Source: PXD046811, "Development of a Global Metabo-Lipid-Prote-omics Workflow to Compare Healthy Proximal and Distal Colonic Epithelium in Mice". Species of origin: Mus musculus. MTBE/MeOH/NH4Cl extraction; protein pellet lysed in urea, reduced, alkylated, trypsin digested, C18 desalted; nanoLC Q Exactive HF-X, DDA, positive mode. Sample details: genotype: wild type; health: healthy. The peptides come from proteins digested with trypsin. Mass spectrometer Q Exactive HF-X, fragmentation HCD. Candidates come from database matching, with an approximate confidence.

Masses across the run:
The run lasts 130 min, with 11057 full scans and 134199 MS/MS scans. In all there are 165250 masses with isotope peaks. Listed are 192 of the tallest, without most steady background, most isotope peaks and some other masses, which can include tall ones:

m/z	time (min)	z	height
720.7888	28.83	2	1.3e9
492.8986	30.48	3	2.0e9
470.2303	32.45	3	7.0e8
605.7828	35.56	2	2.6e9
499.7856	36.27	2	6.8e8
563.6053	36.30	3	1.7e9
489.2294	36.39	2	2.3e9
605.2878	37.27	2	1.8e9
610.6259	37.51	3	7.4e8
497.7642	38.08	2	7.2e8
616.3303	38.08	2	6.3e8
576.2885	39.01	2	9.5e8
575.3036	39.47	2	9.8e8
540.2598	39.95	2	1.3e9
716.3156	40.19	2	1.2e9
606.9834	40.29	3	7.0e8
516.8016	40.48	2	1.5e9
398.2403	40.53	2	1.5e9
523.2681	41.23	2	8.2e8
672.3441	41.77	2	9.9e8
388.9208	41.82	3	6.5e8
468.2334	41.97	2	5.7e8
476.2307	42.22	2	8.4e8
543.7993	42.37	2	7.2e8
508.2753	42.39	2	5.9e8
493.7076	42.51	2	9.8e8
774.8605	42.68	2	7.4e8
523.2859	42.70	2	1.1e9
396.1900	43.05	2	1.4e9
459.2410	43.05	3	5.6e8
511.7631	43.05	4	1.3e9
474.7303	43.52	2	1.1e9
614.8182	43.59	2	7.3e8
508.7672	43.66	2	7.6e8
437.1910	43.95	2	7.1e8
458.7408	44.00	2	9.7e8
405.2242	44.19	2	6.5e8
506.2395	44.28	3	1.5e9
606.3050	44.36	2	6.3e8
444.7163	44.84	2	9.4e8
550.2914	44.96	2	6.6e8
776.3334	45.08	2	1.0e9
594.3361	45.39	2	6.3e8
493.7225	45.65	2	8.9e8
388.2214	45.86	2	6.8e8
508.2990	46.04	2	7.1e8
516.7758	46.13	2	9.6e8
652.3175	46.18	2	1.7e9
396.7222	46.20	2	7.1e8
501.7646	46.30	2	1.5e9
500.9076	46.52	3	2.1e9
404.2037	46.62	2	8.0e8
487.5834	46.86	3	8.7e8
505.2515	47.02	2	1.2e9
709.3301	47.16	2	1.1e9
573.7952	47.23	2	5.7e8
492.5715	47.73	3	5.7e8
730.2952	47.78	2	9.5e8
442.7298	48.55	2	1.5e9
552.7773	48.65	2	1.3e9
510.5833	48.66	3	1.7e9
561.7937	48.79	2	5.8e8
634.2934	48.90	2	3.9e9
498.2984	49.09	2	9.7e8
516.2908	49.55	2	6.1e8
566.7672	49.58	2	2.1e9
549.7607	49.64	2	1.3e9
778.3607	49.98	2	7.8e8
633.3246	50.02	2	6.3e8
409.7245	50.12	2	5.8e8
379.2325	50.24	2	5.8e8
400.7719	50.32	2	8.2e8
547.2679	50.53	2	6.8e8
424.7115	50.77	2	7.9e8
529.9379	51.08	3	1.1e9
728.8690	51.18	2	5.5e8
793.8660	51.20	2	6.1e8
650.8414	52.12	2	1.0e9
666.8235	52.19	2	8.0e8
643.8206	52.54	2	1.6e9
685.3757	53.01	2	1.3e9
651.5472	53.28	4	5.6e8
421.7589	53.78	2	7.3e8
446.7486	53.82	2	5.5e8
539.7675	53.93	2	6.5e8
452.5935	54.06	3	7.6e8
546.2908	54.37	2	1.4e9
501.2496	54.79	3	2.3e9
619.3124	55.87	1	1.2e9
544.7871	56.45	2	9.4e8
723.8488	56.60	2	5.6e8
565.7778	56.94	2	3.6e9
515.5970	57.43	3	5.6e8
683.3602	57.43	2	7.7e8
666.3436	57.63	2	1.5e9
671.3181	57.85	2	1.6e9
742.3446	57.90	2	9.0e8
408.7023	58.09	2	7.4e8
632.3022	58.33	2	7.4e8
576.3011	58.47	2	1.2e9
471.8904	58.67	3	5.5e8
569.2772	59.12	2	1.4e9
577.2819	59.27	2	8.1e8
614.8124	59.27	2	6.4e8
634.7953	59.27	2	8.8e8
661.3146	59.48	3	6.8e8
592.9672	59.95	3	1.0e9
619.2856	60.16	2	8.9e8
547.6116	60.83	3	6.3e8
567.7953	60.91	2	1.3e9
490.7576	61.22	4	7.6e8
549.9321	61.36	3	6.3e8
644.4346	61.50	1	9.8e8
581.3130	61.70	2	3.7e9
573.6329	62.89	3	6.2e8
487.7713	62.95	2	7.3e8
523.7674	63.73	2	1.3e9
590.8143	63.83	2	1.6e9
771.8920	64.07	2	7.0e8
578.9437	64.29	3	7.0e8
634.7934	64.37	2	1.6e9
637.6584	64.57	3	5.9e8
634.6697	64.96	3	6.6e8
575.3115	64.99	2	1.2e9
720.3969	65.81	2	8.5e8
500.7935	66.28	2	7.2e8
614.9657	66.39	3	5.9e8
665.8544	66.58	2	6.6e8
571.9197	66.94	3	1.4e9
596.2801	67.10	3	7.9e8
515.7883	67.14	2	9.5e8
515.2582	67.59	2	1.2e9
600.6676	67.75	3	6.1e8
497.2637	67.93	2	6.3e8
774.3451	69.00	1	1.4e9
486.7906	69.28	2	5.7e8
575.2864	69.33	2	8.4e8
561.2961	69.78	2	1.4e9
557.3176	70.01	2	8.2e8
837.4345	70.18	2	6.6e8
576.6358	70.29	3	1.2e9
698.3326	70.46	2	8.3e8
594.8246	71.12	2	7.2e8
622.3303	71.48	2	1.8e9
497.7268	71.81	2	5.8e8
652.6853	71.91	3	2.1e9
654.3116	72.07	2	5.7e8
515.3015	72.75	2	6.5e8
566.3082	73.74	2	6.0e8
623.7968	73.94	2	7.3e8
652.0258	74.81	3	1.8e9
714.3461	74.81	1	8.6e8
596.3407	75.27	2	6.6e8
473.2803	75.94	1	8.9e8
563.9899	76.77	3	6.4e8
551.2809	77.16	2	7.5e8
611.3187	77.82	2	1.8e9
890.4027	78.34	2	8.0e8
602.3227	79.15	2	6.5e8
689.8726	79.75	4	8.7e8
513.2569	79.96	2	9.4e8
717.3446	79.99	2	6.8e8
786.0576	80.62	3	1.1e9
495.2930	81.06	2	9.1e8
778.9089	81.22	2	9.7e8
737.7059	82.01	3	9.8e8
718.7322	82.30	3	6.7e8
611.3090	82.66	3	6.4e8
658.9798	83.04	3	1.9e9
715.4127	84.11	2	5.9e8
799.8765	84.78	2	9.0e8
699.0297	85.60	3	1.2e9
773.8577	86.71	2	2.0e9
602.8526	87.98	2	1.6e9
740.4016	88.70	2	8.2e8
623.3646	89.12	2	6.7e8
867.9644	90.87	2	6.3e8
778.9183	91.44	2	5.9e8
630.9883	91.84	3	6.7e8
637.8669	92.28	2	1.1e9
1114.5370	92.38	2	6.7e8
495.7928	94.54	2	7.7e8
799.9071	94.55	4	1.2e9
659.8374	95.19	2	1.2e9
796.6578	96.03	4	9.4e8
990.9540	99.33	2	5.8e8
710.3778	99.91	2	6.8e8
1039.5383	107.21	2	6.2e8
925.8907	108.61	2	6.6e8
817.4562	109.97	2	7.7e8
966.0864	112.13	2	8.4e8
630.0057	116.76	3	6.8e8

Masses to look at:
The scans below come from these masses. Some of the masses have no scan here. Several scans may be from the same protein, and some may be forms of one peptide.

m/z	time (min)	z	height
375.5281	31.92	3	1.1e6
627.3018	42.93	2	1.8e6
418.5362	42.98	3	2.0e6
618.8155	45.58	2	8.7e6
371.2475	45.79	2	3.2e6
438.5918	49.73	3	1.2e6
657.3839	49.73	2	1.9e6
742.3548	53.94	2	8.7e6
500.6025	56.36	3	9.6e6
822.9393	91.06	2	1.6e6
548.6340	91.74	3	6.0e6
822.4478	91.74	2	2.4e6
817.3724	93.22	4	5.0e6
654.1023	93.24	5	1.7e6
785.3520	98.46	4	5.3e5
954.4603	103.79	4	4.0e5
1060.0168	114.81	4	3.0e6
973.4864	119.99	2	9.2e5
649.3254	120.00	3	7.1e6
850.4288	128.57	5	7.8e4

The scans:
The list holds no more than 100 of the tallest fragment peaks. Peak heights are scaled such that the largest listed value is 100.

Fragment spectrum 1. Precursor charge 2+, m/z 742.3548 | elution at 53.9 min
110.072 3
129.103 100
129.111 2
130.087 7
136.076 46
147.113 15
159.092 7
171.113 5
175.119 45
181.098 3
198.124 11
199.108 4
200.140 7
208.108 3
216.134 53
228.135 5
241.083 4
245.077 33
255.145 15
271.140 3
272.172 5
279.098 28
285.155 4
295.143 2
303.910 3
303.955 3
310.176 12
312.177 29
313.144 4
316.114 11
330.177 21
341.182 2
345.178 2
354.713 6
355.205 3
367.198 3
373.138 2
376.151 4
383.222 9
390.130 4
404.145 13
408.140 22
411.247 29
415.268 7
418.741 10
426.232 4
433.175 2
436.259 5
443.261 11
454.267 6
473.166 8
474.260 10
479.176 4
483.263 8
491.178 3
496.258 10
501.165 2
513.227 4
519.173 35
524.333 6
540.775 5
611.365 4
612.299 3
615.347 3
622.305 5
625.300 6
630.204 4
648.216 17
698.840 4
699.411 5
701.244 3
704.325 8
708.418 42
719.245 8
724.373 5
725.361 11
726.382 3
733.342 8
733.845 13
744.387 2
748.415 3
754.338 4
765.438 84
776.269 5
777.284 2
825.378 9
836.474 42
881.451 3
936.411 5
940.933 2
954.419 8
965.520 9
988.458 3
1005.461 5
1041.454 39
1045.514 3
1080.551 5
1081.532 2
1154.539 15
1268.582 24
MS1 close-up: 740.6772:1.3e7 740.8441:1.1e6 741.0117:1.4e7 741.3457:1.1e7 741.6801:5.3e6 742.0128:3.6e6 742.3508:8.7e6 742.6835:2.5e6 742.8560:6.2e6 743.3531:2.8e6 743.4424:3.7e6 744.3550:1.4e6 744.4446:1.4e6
Matched peaks: no ion series assigned
First choice: no confident match

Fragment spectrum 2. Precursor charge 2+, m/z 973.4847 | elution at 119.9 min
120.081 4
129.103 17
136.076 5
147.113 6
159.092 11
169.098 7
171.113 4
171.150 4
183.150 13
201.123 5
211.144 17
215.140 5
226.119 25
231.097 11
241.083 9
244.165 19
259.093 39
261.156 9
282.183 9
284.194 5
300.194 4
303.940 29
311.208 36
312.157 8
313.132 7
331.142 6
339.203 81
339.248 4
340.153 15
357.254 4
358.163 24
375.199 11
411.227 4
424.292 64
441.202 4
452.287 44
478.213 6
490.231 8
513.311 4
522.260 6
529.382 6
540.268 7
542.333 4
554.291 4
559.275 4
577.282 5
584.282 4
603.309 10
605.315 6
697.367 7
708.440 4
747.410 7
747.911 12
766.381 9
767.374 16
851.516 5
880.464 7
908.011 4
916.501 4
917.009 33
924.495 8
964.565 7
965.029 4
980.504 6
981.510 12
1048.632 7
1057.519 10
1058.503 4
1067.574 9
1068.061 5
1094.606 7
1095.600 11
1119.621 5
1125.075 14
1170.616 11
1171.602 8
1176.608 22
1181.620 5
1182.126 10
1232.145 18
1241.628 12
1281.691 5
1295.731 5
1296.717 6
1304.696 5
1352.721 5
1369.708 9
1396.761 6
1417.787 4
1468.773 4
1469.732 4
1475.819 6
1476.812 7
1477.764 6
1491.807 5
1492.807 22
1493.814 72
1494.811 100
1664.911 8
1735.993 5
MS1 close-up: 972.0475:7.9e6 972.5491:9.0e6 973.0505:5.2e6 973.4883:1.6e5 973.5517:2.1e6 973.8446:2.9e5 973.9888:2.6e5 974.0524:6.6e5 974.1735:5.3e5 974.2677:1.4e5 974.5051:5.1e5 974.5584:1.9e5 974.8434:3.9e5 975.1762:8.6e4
Matched peaks: 147.11 = y1 +K | 584.28 = y5 | 697.37 = y6 +L | 1057.52 = y9 +C(cam)SI | 1170.62 = y10 +L | 1241.63 = y11 +A | 1369.71 = y12 +Q | 1468.77 = y13 +V | 331.14 = b3 +GSW | 478.21 = b4 +F | 577.28 = b5 +V | 129.10 = y1-H2O | 880.46 = y8-NH3 | 313.13 = b3-H2O | 559.28 = b5-H2O | 120.08 = imm(F) | 159.09 = imm(W)
First choice: GSWFVQALC(cam)SILNEHGK
Match confidence: 90%
Could also be: nothing close
Source protein: Caspase-7 (Casp7, P97864)
Likely co-fragmented peptide: LPAGLPTSLLTLYLDNNK (2+, m/z 972.05): 211.14 = b2 | 261.16 = y2 | 282.18 = b3 | 339.20 = b4 | 375.20 = y3 | 452.29 = b5 | 490.23 = y4 | 766.38 = y6

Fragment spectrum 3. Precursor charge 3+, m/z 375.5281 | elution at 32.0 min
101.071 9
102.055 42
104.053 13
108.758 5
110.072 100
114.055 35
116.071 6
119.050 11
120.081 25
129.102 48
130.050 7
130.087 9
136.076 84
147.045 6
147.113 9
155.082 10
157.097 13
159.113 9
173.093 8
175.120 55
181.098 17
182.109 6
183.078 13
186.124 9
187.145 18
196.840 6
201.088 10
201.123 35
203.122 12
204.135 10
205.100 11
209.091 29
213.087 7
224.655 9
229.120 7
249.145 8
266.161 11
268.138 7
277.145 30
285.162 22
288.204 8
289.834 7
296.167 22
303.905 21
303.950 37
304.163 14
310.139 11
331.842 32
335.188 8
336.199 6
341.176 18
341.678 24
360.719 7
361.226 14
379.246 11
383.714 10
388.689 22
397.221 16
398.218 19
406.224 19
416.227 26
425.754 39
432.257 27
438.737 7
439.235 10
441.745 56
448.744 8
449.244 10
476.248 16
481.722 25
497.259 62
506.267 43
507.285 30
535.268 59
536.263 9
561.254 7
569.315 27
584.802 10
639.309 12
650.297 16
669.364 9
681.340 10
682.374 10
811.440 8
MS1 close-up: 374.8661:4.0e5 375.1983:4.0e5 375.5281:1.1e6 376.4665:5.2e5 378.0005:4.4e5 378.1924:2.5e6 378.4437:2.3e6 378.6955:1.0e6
Matched peaks: 175.12 = y1 +R | 304.16 = y2 +E | 432.26 = y3 +K | 569.32 = y4 +H | 285.16 = y4 2+ | 811.44 = y6 +EL | 406.22 = y6 2+ | 441.75 = y7 2+ +A | 506.27 = y8 2+ +E | 114.06 = b1 +(ac)-A | 397.22 = y6-H2O 2+ | 497.26 = y8-H2O 2+ | 379.25 = int LHK | 102.06 = imm(E) | 110.07 = imm(H)
First choice: (ac)-AEAELHKER
Match confidence: 99%
Could also be: nothing close
Source protein: PALM2-AKAP2 fusion protein (Pakap, O54931)

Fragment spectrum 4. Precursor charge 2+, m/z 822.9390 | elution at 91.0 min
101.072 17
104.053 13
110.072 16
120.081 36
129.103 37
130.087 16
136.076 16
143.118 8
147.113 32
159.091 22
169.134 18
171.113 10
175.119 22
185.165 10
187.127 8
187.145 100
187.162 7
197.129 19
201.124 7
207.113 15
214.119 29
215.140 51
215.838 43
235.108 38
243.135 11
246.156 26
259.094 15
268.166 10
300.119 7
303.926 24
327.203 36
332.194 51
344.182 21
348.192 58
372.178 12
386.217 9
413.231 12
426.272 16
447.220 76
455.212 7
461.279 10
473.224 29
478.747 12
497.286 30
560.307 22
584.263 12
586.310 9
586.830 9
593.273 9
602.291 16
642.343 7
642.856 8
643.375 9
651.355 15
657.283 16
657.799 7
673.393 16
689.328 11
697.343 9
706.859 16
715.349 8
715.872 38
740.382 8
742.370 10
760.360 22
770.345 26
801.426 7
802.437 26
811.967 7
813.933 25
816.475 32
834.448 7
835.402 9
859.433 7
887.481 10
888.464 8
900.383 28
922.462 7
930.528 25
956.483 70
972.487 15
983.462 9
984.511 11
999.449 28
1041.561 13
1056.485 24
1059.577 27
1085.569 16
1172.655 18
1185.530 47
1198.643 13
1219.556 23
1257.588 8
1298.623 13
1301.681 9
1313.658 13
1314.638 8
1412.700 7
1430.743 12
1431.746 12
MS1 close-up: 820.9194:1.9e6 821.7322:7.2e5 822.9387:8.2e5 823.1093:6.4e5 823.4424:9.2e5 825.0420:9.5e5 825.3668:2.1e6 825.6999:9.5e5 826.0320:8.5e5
Matched peaks: 147.11 = y1 +K | 332.19 = y3 +GQ | 447.22 = y4 +N(deam) | 560.31 = y5 +L | 673.39 = y6 +L | 802.44 = y7 +E | 930.53 = y8 +K | 1059.58 = y9 +E | 1172.66 = y10 +L | 586.83 = y10 2+ | 1301.68 = y11 +E | 651.36 = y11 2+ | 1430.74 = y12 +E | 715.87 = y12 2+ | 215.14 = b2 +TI | 344.18 = b3 +E | 473.22 = b4 +E | 586.31 = b5 +L | 715.35 = b6 +E | 972.49 = b8 +KE | 1085.57 = b9 +L | 1198.64 = b10 +L | 129.10 = y1-H2O | 130.09 = y1-NH3 | 1041.56 = y9-H2O | 642.34 = y11-H2O 2+ | 706.86 = y12-H2O 2+ | 197.13 = b2-H2O | 455.21 = b4-H2O | 697.34 = b6-H2O | 187.15 = a2 | 813.93 = prec-H2O 2+ | 372.18 = int IEE | 101.07 = imm(Q) | 1431.75 = y12 isotope
First choice: TIEELEKELLN(deam)GQK
Match confidence: 99%
Could also be: nothing close
Source protein: Glycerol-3-phosphate dehydrogenase 1-like protein (Gpd1l, Q3ULJ0)

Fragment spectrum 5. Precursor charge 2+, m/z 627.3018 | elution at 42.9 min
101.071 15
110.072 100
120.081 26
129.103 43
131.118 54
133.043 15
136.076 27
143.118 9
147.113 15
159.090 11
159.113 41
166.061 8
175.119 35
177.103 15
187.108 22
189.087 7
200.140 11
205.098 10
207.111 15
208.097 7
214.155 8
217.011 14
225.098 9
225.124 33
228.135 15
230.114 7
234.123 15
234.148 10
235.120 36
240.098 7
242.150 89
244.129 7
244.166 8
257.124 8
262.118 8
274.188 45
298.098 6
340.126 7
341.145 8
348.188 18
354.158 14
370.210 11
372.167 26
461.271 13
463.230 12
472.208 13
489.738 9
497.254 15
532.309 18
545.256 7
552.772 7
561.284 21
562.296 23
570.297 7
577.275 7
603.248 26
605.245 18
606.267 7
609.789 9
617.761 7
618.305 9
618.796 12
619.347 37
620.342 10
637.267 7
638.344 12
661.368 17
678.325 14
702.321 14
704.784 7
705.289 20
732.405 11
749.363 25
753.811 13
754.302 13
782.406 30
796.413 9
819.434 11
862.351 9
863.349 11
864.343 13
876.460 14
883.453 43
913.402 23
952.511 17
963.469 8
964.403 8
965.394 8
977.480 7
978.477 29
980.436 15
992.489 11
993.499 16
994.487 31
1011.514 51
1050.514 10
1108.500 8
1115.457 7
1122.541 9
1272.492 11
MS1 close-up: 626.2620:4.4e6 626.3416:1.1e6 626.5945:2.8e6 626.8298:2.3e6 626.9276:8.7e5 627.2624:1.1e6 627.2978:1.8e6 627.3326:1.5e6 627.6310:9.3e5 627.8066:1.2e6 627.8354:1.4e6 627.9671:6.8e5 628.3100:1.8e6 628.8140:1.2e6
Matched peaks: 175.12 = y1 +R | 274.19 = y2 +V | 577.28 = y5 +GMD | 678.33 = y6 +T | 749.36 = y7 +A | 992.49 = y9 +DK | 262.12 = b2 +NF | 234.12 = a2 | 120.08 = imm(F)
First choice: NFDKATGMDVR
Match confidence: 90%
Could also be: nothing close
Source protein: Caspase-7 (Casp7, P97864)
Likely co-fragmented peptide: AYHPHC(cam)FTC(cam)VMC(cam)HR (3+, m/z 625.93): 372.17 = b3 | 472.21 = y3 | 603.25 = y4 | 702.32 = y5 | 862.35 = y6

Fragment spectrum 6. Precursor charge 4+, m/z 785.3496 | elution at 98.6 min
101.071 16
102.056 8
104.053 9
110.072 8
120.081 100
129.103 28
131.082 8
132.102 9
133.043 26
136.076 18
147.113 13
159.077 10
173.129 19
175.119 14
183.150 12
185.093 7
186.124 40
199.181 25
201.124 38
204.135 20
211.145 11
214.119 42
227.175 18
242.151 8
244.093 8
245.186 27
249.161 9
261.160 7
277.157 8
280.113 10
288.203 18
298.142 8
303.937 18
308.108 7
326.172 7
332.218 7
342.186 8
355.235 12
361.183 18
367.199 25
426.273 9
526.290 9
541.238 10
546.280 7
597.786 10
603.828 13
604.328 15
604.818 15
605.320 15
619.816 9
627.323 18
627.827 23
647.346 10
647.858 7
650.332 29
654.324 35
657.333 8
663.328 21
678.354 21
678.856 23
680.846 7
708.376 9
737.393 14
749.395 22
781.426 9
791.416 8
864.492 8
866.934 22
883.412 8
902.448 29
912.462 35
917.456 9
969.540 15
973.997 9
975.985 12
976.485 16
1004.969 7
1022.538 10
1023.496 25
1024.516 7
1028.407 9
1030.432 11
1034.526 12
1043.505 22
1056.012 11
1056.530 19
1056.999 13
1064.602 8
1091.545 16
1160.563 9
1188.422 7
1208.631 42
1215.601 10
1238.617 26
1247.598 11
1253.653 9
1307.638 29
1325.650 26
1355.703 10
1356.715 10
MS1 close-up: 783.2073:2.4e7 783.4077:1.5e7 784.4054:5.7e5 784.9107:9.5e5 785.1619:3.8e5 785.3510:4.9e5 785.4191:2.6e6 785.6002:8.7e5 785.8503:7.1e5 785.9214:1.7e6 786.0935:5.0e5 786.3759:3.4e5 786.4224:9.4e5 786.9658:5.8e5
Matched peaks: 147.11 = y1 +K | 204.14 = y2 +G | 367.20 = y3 +Y | 1023.50 = y9 | 1160.56 = y10 +H | 1247.60 = y11 +S | 680.85 = y12 2+ +L | 737.39 = y13 2+ +L | 866.93 = y15 2+ +C(cam)V | 902.45 = y16 2+ +A | 975.99 = y17 2+ +F | 1056.01 = y18 2+ +C(cam) | 159.08 = b2 +AS | 1028.41 = b10 | 1188.42 = b11 +C(cam) | 129.10 = y1-H2O | 186.12 = y2-H2O | 131.08 = a2 | 102.06 = imm(E) | 110.07 = imm(H) | 120.08 = imm(F) | 133.04 = imm(C(cam)) | 136.08 = imm(Y) | 976.49 = y17 2+ isotope
First choice: ASEEDHSNSAC(cam)FAC(cam)VLLSHGEEDLIYGK
Match confidence: 90%
Could also be: nothing close
Source protein: Caspase-7 (Casp7, P97864)
Likely co-fragmented peptide: LIQAIDHNEGFSLI (2+, m/z 785.42): 132.10 = y1 | 227.18 = b2 | 245.19 = y2 | 332.22 = y3 | 355.24 = b3 | 426.27 = b4 | 1034.53 = b9 | 1091.55 = b10 | 1215.60 = y11 | 1238.62 = b11 | 1325.65 = b12

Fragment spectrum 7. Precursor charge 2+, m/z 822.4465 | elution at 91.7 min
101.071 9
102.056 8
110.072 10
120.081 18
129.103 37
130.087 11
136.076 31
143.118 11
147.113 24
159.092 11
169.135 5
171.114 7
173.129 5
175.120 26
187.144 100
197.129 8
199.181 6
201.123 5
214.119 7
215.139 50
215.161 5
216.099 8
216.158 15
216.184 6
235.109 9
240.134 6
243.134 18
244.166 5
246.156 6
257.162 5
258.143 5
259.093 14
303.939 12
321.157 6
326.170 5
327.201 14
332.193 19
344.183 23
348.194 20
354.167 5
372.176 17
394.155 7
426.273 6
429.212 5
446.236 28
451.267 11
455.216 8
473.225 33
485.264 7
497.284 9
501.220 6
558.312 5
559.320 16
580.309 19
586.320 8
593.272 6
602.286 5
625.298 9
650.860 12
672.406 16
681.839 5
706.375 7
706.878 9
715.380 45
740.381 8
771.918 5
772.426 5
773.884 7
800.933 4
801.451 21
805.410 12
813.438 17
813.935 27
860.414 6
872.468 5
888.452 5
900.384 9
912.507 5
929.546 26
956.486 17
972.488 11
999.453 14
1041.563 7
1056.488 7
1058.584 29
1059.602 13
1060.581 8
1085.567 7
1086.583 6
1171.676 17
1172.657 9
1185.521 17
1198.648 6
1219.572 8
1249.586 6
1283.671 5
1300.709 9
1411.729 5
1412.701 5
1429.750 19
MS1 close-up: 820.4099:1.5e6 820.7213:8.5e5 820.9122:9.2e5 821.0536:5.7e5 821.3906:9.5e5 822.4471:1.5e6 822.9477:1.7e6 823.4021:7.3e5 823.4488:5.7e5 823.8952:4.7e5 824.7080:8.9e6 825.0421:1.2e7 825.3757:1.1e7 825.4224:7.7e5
Compared with scan 4, the neutral mass is about 0.98 Da lighter. Shared peaks include that scan's b2, b3, b4, b8, b9, b10, y1 and y3. Moved by the same mass: that scan's y4 to 446.24, y5 to 559.32, y6 to 672.41, y7 to 801.45, y8 to 929.55.
Matched peaks: 147.11 = y1 +K | 332.19 = y3 +GQ | 446.24 = y4 +N | 559.32 = y5 +L | 672.41 = y6 +L | 801.45 = y7 +E | 929.55 = y8 +K | 1058.58 = y9 +E | 1171.68 = y10 +L | 1300.71 = y11 +E | 650.86 = y11 2+ | 1429.75 = y12 +E | 715.38 = y12 2+ | 771.92 = y13 2+ +I | 215.14 = b2 +TI | 344.18 = b3 +E | 473.23 = b4 +E | 972.49 = b8 | 1085.57 = b9 +L | 1198.65 = b10 +L | 129.10 = y1-H2O | 130.09 = y1-NH3 | 257.16 = y2-H2O | 258.14 = y2-NH3 | 429.21 = y4-NH3 | 912.51 = y8-NH3 | 1041.56 = y9-NH3 | 1283.67 = y11-NH3 | 1411.73 = y12-H2O | 706.38 = y12-H2O 2+ | 197.13 = b2-H2O | 326.17 = b3-H2O | 455.22 = b4-H2O | 740.38 = b13-H2O 2+ | 187.14 = a2 | 813.44 = prec-H2O 2+ | 813.94 = prec-NH3 2+ | 243.13 = int IE | 259.09 = int EE | 354.17 = int IEE-H2O | 372.18 = int IEE | 485.26 = int IEEL | 501.22 = int EELE | 101.07 = imm(Q) | 102.06 = imm(E) | 706.88 = y12-H2O 2+ isotope | 772.43 = y13 2+ isotope
First choice: TIEELEKELLNGQK
Match confidence: 99%
Could also be: nothing close
Source protein: Glycerol-3-phosphate dehydrogenase 1-like protein (Gpd1l, Q3ULJ0)

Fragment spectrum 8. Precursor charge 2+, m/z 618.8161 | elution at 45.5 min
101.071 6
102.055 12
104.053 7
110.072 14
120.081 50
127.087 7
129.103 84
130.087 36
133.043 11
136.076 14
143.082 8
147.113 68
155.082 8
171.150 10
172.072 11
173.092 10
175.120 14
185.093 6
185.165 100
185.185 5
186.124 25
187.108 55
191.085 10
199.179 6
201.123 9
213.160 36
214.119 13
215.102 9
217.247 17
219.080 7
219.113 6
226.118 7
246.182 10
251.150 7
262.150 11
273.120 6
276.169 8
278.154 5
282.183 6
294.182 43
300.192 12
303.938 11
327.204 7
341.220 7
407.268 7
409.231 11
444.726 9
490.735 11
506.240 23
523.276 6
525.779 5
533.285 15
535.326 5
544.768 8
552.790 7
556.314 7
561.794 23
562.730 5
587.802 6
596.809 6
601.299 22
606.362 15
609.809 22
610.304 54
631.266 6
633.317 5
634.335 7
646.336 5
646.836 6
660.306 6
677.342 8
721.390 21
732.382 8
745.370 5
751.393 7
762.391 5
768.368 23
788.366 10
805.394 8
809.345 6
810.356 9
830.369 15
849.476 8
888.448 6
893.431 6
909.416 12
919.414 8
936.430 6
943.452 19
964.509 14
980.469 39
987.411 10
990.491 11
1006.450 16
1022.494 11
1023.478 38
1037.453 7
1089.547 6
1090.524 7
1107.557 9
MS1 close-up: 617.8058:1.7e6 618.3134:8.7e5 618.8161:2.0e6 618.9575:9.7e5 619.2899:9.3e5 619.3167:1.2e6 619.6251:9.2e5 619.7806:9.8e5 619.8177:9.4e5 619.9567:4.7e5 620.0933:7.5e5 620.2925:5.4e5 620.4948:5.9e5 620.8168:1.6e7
Matched peaks: 147.11 = y1 +K | 294.18 = y2 +F | 407.27 = y3 +L | 535.33 = y5 +GA | 606.36 = y6 +A | 721.39 = y7 +D | 849.48 = y8 +K | 964.51 = y9 +D | 533.29 = y10 2+ +T | 561.79 = y11 2+ +G | 172.07 = b2 +NG | 273.12 = b3 +T | 631.27 = b6 +DKD | 830.37 = b9 +AGA | 943.45 = b10 +L | 1090.52 = b11 +F | 129.10 = y1-H2O | 130.09 = y1-NH3 | 276.17 = y2-H2O | 552.79 = y11-H2O 2+ | 609.81 = prec-H2O 2+ | 610.30 = prec-NH3 2+ | 120.08 = imm(F)
First choice: NGTDKDAGALFK
Match confidence: 99%
Could also be: nothing close
Source protein: Caspase-7 (Casp7, P97864)

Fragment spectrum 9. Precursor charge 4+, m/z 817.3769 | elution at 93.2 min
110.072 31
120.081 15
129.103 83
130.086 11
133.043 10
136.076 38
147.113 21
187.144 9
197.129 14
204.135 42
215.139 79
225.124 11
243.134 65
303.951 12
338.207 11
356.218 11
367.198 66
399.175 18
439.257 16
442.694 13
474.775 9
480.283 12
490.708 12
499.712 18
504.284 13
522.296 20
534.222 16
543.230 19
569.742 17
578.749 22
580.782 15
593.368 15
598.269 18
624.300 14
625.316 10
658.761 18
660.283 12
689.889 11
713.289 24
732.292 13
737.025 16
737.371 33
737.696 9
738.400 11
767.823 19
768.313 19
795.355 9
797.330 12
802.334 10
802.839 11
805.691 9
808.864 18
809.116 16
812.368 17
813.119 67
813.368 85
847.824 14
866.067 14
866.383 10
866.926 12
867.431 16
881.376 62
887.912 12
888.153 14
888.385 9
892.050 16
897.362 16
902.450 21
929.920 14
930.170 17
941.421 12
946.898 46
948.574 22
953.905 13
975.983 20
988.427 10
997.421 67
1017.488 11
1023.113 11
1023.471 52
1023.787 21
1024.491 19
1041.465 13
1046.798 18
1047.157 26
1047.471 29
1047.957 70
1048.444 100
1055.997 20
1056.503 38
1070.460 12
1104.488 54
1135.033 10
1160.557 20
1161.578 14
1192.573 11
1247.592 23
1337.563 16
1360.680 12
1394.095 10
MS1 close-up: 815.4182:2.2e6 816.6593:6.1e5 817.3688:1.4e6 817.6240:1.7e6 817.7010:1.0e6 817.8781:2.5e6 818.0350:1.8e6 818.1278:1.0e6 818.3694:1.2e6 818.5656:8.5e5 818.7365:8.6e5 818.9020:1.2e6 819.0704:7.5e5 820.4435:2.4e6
Against scan 6, this peptide measures about 128.11 Da heavier. Shared peaks include scan 6's y2, y3, y10, y11, y15 2+, y16 2+, y17 2+ and y18 2+.
Matched peaks: 147.11 = y1 +K | 204.14 = y2 +G | 367.20 = y3 +Y | 480.28 = y4 +I | 593.37 = y5 +L | 1160.56 = y10 | 580.78 = y10 2+ | 1247.59 = y11 +S | 624.30 = y11 2+ | 1360.68 = y12 +L | 737.37 = y13 2+ +L | 866.93 = y15 2+ +C(cam)V | 902.45 = y16 2+ +A | 975.98 = y17 2+ +F | 1056.00 = y18 2+ +C(cam) | 1135.03 = y20 2+ +SA | 1023.11 = y27 3+ | 1046.80 = y28 3+ +A | 660.28 = b6 | 797.33 = b7 +H | 399.18 = b7 2+ | 442.69 = b8 2+ +S | 499.71 = b9 2+ +N | 543.23 = b10 2+ +S | 578.75 = b11 2+ +A | 658.76 = b12 2+ +C(cam) | 732.29 = b13 2+ +F | 767.82 = b14 2+ +A | 847.82 = b15 2+ +C(cam) | 897.36 = b16 2+ +V | 953.91 = b17 2+ +L | 1337.56 = b24 2+ | 892.05 = b24 3+ | 1394.10 = b25 2+ +L | 129.10 = y1-H2O | 130.09 = y1-NH3 | 1047.47 = y18-NH3 2+ | 490.71 = b9-H2O 2+ | 534.22 = b10-H2O 2+ | 569.74 = b11-H2O 2+ | 813.12 = prec-NH3 4+ | 110.07 = imm(H) | 120.08 = imm(F) | 133.04 = imm(C(cam)) | 136.08 = imm(Y) | 813.37 = prec-NH3 4+ isotope | 867.43 = y15 2+ isotope | 1056.50 = y18 2+ isotope
First choice: KASEEDHSNSAC(cam)FAC(cam)VLLSHGEEDLIYGK
Match confidence: 99%
Could also be: nothing close
Source protein: Caspase-7 (Casp7, P97864)

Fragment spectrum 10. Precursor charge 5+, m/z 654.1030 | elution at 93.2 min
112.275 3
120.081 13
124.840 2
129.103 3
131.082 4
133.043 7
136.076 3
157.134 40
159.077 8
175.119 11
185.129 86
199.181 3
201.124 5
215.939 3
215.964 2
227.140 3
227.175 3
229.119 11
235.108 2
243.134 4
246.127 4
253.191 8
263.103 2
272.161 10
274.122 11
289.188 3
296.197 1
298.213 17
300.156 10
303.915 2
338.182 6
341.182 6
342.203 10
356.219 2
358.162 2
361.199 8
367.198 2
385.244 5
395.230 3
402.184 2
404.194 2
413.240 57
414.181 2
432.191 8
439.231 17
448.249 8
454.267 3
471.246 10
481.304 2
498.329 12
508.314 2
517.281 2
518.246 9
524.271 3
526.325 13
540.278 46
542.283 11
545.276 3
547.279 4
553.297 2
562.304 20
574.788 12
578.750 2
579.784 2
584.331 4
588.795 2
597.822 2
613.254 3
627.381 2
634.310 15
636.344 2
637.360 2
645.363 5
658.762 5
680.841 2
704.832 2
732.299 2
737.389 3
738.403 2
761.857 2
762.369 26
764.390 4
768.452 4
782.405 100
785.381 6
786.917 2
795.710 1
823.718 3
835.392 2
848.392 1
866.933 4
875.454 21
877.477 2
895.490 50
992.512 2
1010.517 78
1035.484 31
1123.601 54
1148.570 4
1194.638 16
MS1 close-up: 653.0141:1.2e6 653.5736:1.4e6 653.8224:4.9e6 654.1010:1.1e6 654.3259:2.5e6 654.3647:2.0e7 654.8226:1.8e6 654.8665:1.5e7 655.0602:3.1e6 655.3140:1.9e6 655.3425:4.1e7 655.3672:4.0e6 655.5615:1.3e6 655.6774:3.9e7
The same neutral mass as scan 9, in a different charge state and at about the same time. Shared peaks include scan 9's b11 2+, b12 2+, b13 2+, y3, y13 2+ and y15 2+.
Matched peaks: 367.20 = y3 +YGK | 680.84 = y12 2+ | 737.39 = y13 2+ +L | 786.92 = y14 2+ +V | 866.93 = y15 2+ +C(cam) | 578.75 = b11 2+ | 658.76 = b12 2+ +C(cam) | 732.30 = b13 2+ +F | 129.10 = y1-H2O | 120.08 = imm(F) | 133.04 = imm(C(cam)) | 136.08 = imm(Y)
First choice: KASEEDHSNSAC(cam)FAC(cam)VLLSHGEEDLIYGK
Match confidence: 90%
Could also be: nothing close
Source protein: Caspase-7 (Casp7, P97864)
Likely co-fragmented peptide: LALDIEITTYR (2+, m/z 654.36): 175.12 = y1 | 185.13 = b2 | 298.21 = b3 | 338.18 = y2 | 413.24 = b4 | 439.23 = y3 | 526.33 = b5 | 540.28 = y4 | 768.45 = b7 | 782.41 = y6 | 895.49 = y7 | 1010.52 = y8 | 1123.60 = y9 | 1194.64 = y10

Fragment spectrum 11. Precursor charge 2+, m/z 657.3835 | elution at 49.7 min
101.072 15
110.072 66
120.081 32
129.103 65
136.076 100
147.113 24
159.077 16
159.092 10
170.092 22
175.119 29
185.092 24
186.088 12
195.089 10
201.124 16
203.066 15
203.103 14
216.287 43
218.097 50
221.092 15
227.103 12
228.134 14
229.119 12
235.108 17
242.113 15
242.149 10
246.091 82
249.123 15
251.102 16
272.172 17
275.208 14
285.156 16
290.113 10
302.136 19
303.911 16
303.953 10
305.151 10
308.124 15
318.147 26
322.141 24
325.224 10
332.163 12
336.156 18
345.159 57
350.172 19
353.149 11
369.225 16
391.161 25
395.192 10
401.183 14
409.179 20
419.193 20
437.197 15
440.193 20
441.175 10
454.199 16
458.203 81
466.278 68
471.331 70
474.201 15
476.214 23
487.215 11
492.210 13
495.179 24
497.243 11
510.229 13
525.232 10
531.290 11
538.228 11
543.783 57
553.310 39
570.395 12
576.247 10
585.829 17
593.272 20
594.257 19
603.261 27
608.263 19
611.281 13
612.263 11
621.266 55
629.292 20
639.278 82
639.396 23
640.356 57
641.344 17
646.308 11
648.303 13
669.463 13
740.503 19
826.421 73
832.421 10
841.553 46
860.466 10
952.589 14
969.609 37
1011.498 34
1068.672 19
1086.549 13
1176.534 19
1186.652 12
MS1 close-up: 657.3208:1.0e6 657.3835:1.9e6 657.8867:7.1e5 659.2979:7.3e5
Matched peaks: 147.11 = y1 +K | 275.21 = y2 +K | 471.33 = y4 +PV | 570.40 = y5 +V | 669.46 = y6 +V | 740.50 = y7 +A | 841.55 = y8 +T | 969.61 = y9 +Q | 1068.67 = y10 +V | 246.09 = b2 +NM | 345.16 = b3 +V | 129.10 = y1-H2O | 952.59 = y9-NH3 | 826.42 = b8-NH3 | 218.10 = a2 | 325.22 = int PVK | 101.07 = imm(Q)
First choice: NMVQTAVVPVKK
Match confidence: 99%
Could also be: nothing close
Source protein: Nuclear inhibitor of protein phosphatase 1 (Ppp1r8, Q8R3G1)
Likely co-fragmented peptide: SDVGQWSSPPPR (2+, m/z 656.82): 175.12 = y1 | 203.07 = b2 | 272.17 = y2 | 302.14 = b3 | 369.23 = y3 | 466.28 = y4 | 487.22 = b5 | 553.31 = y5 | 1011.50 = y9

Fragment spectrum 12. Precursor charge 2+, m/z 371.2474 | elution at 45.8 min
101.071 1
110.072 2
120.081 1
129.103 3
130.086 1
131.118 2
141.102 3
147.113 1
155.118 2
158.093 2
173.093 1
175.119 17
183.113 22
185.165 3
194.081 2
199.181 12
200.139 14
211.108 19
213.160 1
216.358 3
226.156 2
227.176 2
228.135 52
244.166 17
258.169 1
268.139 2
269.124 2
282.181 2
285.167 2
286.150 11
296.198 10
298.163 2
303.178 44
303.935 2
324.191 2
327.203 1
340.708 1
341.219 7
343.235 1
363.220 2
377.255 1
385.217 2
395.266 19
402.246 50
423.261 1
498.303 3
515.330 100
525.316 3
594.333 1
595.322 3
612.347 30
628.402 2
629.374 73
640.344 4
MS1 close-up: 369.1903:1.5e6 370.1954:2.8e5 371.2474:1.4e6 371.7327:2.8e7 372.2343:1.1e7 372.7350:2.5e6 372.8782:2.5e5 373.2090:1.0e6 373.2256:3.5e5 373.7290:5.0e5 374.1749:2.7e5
Matched peaks: 147.11 = y1 +K | 244.17 = y2 +P | 343.24 = y3 +V | 628.40 = y6 +ITA | 227.18 = b2 +II | 129.10 = y1-H2O | 130.09 = y1-NH3 | 226.16 = y2-H2O | 199.18 = a2
First choice: IITAVPK
Match confidence: 85%
Could also be: nothing close
Source protein: Host cell factor 1 (Hcfc1, Q61191)

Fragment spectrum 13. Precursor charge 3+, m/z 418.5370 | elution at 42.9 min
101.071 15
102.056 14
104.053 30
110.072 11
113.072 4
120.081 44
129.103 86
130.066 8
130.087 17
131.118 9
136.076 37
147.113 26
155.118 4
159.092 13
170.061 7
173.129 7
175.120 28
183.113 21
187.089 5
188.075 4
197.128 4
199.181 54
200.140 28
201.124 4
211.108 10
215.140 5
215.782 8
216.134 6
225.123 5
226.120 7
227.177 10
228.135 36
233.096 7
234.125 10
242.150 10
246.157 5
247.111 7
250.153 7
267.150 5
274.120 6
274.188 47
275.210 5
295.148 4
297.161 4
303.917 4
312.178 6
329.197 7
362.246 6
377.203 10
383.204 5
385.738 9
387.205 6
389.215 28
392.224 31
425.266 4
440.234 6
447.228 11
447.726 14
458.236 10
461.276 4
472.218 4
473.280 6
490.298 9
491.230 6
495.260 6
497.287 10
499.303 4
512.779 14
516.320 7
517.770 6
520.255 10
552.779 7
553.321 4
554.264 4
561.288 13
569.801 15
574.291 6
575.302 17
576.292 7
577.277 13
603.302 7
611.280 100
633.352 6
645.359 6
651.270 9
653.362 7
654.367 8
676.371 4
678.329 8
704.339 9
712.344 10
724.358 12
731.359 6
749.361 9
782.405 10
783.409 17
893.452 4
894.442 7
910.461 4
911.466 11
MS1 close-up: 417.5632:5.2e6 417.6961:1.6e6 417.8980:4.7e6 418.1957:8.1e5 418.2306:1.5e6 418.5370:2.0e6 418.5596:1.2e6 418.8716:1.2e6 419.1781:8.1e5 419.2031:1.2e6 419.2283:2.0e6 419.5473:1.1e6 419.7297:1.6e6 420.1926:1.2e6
The same neutral mass as scan 5, in a different charge state and at about the same time. Recurring here: that scan's y1, y2, y5, y6 and y7.
Matched peaks: 175.12 = y1 +R | 274.19 = y2 +V | 389.22 = y3 +D | 520.26 = y4 +M | 577.28 = y5 +G | 678.33 = y6 +T | 749.36 = y7 +A | 234.13 = a2 | 104.05 = imm(M) | 120.08 = imm(F)
First choice: NFDKATGMDVR
Match confidence: 99%
Could also be: nothing close
Source protein: Caspase-7 (Casp7, P97864)

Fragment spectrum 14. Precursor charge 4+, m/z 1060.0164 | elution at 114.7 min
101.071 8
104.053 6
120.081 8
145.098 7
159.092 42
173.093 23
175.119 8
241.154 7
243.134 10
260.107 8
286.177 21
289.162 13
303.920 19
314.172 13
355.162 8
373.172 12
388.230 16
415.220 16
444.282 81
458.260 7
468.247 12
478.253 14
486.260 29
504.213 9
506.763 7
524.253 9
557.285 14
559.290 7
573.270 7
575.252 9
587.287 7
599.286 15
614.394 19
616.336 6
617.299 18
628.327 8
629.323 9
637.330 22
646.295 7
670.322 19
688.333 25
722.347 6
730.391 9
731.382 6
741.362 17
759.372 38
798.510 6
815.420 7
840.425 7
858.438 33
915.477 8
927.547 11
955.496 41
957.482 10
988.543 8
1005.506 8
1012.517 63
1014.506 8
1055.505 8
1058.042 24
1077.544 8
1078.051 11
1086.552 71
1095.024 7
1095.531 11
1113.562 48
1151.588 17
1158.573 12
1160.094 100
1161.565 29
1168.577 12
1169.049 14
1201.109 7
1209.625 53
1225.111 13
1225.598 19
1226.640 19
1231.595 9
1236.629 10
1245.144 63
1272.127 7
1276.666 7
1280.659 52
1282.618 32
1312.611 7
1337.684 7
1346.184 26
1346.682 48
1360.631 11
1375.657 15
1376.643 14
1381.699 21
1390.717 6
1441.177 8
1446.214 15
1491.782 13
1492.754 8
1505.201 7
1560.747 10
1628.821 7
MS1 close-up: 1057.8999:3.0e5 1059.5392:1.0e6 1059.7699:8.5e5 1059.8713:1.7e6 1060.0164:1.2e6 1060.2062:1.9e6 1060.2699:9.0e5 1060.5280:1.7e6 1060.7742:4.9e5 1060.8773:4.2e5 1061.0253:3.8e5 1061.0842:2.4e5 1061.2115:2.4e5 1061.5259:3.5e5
Matched peaks: no ion series assigned
First choice: unidentified
Several fragments fit a peptide of similar m/z: TAIEAMAAVFGGTQSLHTNSFDEALGLPTVK (3+, m/z 1059.54): 173.09 = b2 | 286.18 = b3 | 415.22 = b4 | 444.28 = y4 | 617.30 = b6 | 688.33 = b7 | 759.37 = b8 | 798.51 = y8 | 858.44 = b9 | 927.55 = y9 | 1005.51 = b10 | 1390.72 = y13 | 1628.82 = y15

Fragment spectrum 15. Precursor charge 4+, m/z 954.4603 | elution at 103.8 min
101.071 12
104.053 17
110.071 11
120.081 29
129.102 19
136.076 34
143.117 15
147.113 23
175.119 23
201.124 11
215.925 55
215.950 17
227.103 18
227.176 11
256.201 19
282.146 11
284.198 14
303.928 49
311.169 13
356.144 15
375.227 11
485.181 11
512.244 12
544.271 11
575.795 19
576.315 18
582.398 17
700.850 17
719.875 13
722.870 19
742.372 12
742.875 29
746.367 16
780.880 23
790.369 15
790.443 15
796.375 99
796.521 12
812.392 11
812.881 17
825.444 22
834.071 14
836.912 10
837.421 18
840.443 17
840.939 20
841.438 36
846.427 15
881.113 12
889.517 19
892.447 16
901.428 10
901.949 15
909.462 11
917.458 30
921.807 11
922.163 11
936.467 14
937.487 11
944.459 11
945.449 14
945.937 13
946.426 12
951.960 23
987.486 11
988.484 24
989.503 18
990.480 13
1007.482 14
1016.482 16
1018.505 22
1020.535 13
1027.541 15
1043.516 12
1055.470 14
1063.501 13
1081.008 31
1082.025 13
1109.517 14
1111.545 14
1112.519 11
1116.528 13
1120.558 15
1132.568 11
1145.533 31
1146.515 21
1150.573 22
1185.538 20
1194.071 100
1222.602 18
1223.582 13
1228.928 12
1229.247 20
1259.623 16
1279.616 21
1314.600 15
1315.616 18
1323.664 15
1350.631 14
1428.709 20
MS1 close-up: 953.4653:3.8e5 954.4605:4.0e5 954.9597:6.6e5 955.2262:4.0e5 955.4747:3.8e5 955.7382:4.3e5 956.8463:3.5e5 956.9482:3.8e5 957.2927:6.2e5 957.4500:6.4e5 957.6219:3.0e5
Matched peaks: 175.12 = y1 +R | 840.44 = y7 | 722.87 = y12 2+ | 836.91 = y14 2+ +LD | 901.43 = y15 2+ +E | 951.96 = y16 2+ +T | 1016.48 = y17 2+ +E | 1081.01 = y18 2+ +E | 1194.07 = y20 2+ +PE | 796.38 = y20 3+ | 834.07 = y21 3+ +L | 1145.53 = b11 | 1315.62 = b13 +LG | 1428.71 = b14 +L | 1007.48 = b19 2+ | 892.45 = y15-H2O 2+ | 1185.54 = y20-NH3 2+ | 284.20 = int GLL | 356.14 = int PEE | 104.05 = imm(M) | 110.07 = imm(H) | 120.08 = imm(F) | 837.42 = y14 2+ isotope
First choice: MGGEDDELKGLLGLPEEETELDNLTEFNTAHNKR
Match confidence: 90%
Could also be: nothing close
Source protein: Nuclear inhibitor of protein phosphatase 1 (Ppp1r8, Q8R3G1)

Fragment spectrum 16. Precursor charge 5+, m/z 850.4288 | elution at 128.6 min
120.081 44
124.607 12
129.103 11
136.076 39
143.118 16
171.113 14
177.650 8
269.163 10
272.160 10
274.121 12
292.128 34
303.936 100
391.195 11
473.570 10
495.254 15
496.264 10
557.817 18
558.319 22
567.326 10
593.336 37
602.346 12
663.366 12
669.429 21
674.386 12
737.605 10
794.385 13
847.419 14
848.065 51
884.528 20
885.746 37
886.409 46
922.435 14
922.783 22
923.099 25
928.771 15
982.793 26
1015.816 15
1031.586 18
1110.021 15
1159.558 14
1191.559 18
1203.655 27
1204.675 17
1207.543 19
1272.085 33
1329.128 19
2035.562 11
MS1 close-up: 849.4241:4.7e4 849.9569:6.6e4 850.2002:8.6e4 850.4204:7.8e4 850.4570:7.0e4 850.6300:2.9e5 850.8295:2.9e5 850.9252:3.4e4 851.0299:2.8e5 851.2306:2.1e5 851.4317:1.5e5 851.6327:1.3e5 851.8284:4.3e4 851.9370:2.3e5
Matched peaks: 269.16 = y2 +HI | 495.25 = y4 +PE | 847.42 = y7 +QSH | 1207.54 = y10 +SC(cam)L | 1110.02 = y19 2+ | 1191.56 = y20 2+ +Y | 848.07 = y21 3+ +C(cam) | 885.75 = y22 3+ +I | 982.79 = y24 3+ +YQ | 1015.82 = y25 3+ +V | 171.11 = b2 +GL | 674.39 = b6 | 884.53 = b8 +PL | 1031.59 = b9 +F | 1203.66 = b11 +TA | 602.35 = b11 2+ | 557.82 = b10-H2O 2+ | 558.32 = b10-NH3 2+ | 593.34 = b11-H2O 2+ | 143.12 = a2 | 272.16 = int TAV | 274.12 = int IC(cam) | 292.13 = int YQ | 391.20 = int DKF | 120.08 = imm(F) | 136.08 = imm(Y)
First choice: GLLDKFPLFTAVYQIC(cam)YEGRPVTQMLSC(cam)LQSHPEHI
Match confidence: 90%
Could also be: nothing close
Source protein: Glycerol-3-phosphate dehydrogenase 1-like protein (Gpd1l, Q3ULJ0)

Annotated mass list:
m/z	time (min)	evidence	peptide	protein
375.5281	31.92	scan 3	(ac)-AEAELHKER	Pakap
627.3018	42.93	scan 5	NFDKATGMDVR	Casp7
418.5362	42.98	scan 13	NFDKATGMDVR	Casp7
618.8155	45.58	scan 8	NGTDKDAGALFK	Casp7
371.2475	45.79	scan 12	IITAVPK	Hcfc1
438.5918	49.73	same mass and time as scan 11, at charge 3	NMVQTAVVPVKK	Ppp1r8
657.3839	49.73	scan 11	NMVQTAVVPVKK	Ppp1r8
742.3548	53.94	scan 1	unassigned	-
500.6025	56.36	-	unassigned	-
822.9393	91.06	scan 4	TIEELEKELLN(deam)GQK	Gpd1l
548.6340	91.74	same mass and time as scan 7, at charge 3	TIEELEKELLNGQK	Gpd1l
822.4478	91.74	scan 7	TIEELEKELLNGQK	Gpd1l
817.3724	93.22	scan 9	KASEEDHSNSAC(cam)FAC(cam)VLLSHGEEDLIYGK	Casp7
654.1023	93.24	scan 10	KASEEDHSNSAC(cam)FAC(cam)VLLSHGEEDLIYGK	Casp7
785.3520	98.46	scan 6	ASEEDHSNSAC(cam)FAC(cam)VLLSHGEEDLIYGK	Casp7
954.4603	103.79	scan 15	MGGEDDELKGLLGLPEEETELDNLTEFNTAHNKR	Ppp1r8
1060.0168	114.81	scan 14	unassigned	-
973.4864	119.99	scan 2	GSWFVQALC(cam)SILNEHGK	Casp7
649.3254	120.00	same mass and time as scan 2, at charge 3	GSWFVQALC(cam)SILNEHGK	Casp7
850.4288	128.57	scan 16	GLLDKFPLFTAVYQIC(cam)YEGRPVTQMLSC(cam)LQSHPEHI	Gpd1l

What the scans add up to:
- Scans 2, 5, 6, 8, 9, 10 and 13: 5 peptides of Caspase-7 (Casp7, P97864). These scans cover residues 77-99, 125-153 and 238-254 of its 303 residues.
- Scans 4, 7 and 16: 2 peptides of Glycerol-3-phosphate dehydrogenase 1-like protein (Gpd1l, Q3ULJ0). These scans cover residues 285-298 and 316-351 of its 351 residues.
- Scans 11 and 15: 2 peptides of Nuclear inhibitor of protein phosphatase 1 (Ppp1r8, Q8R3G1). These scans cover residues 143-176 and 224-235 of its 351 residues.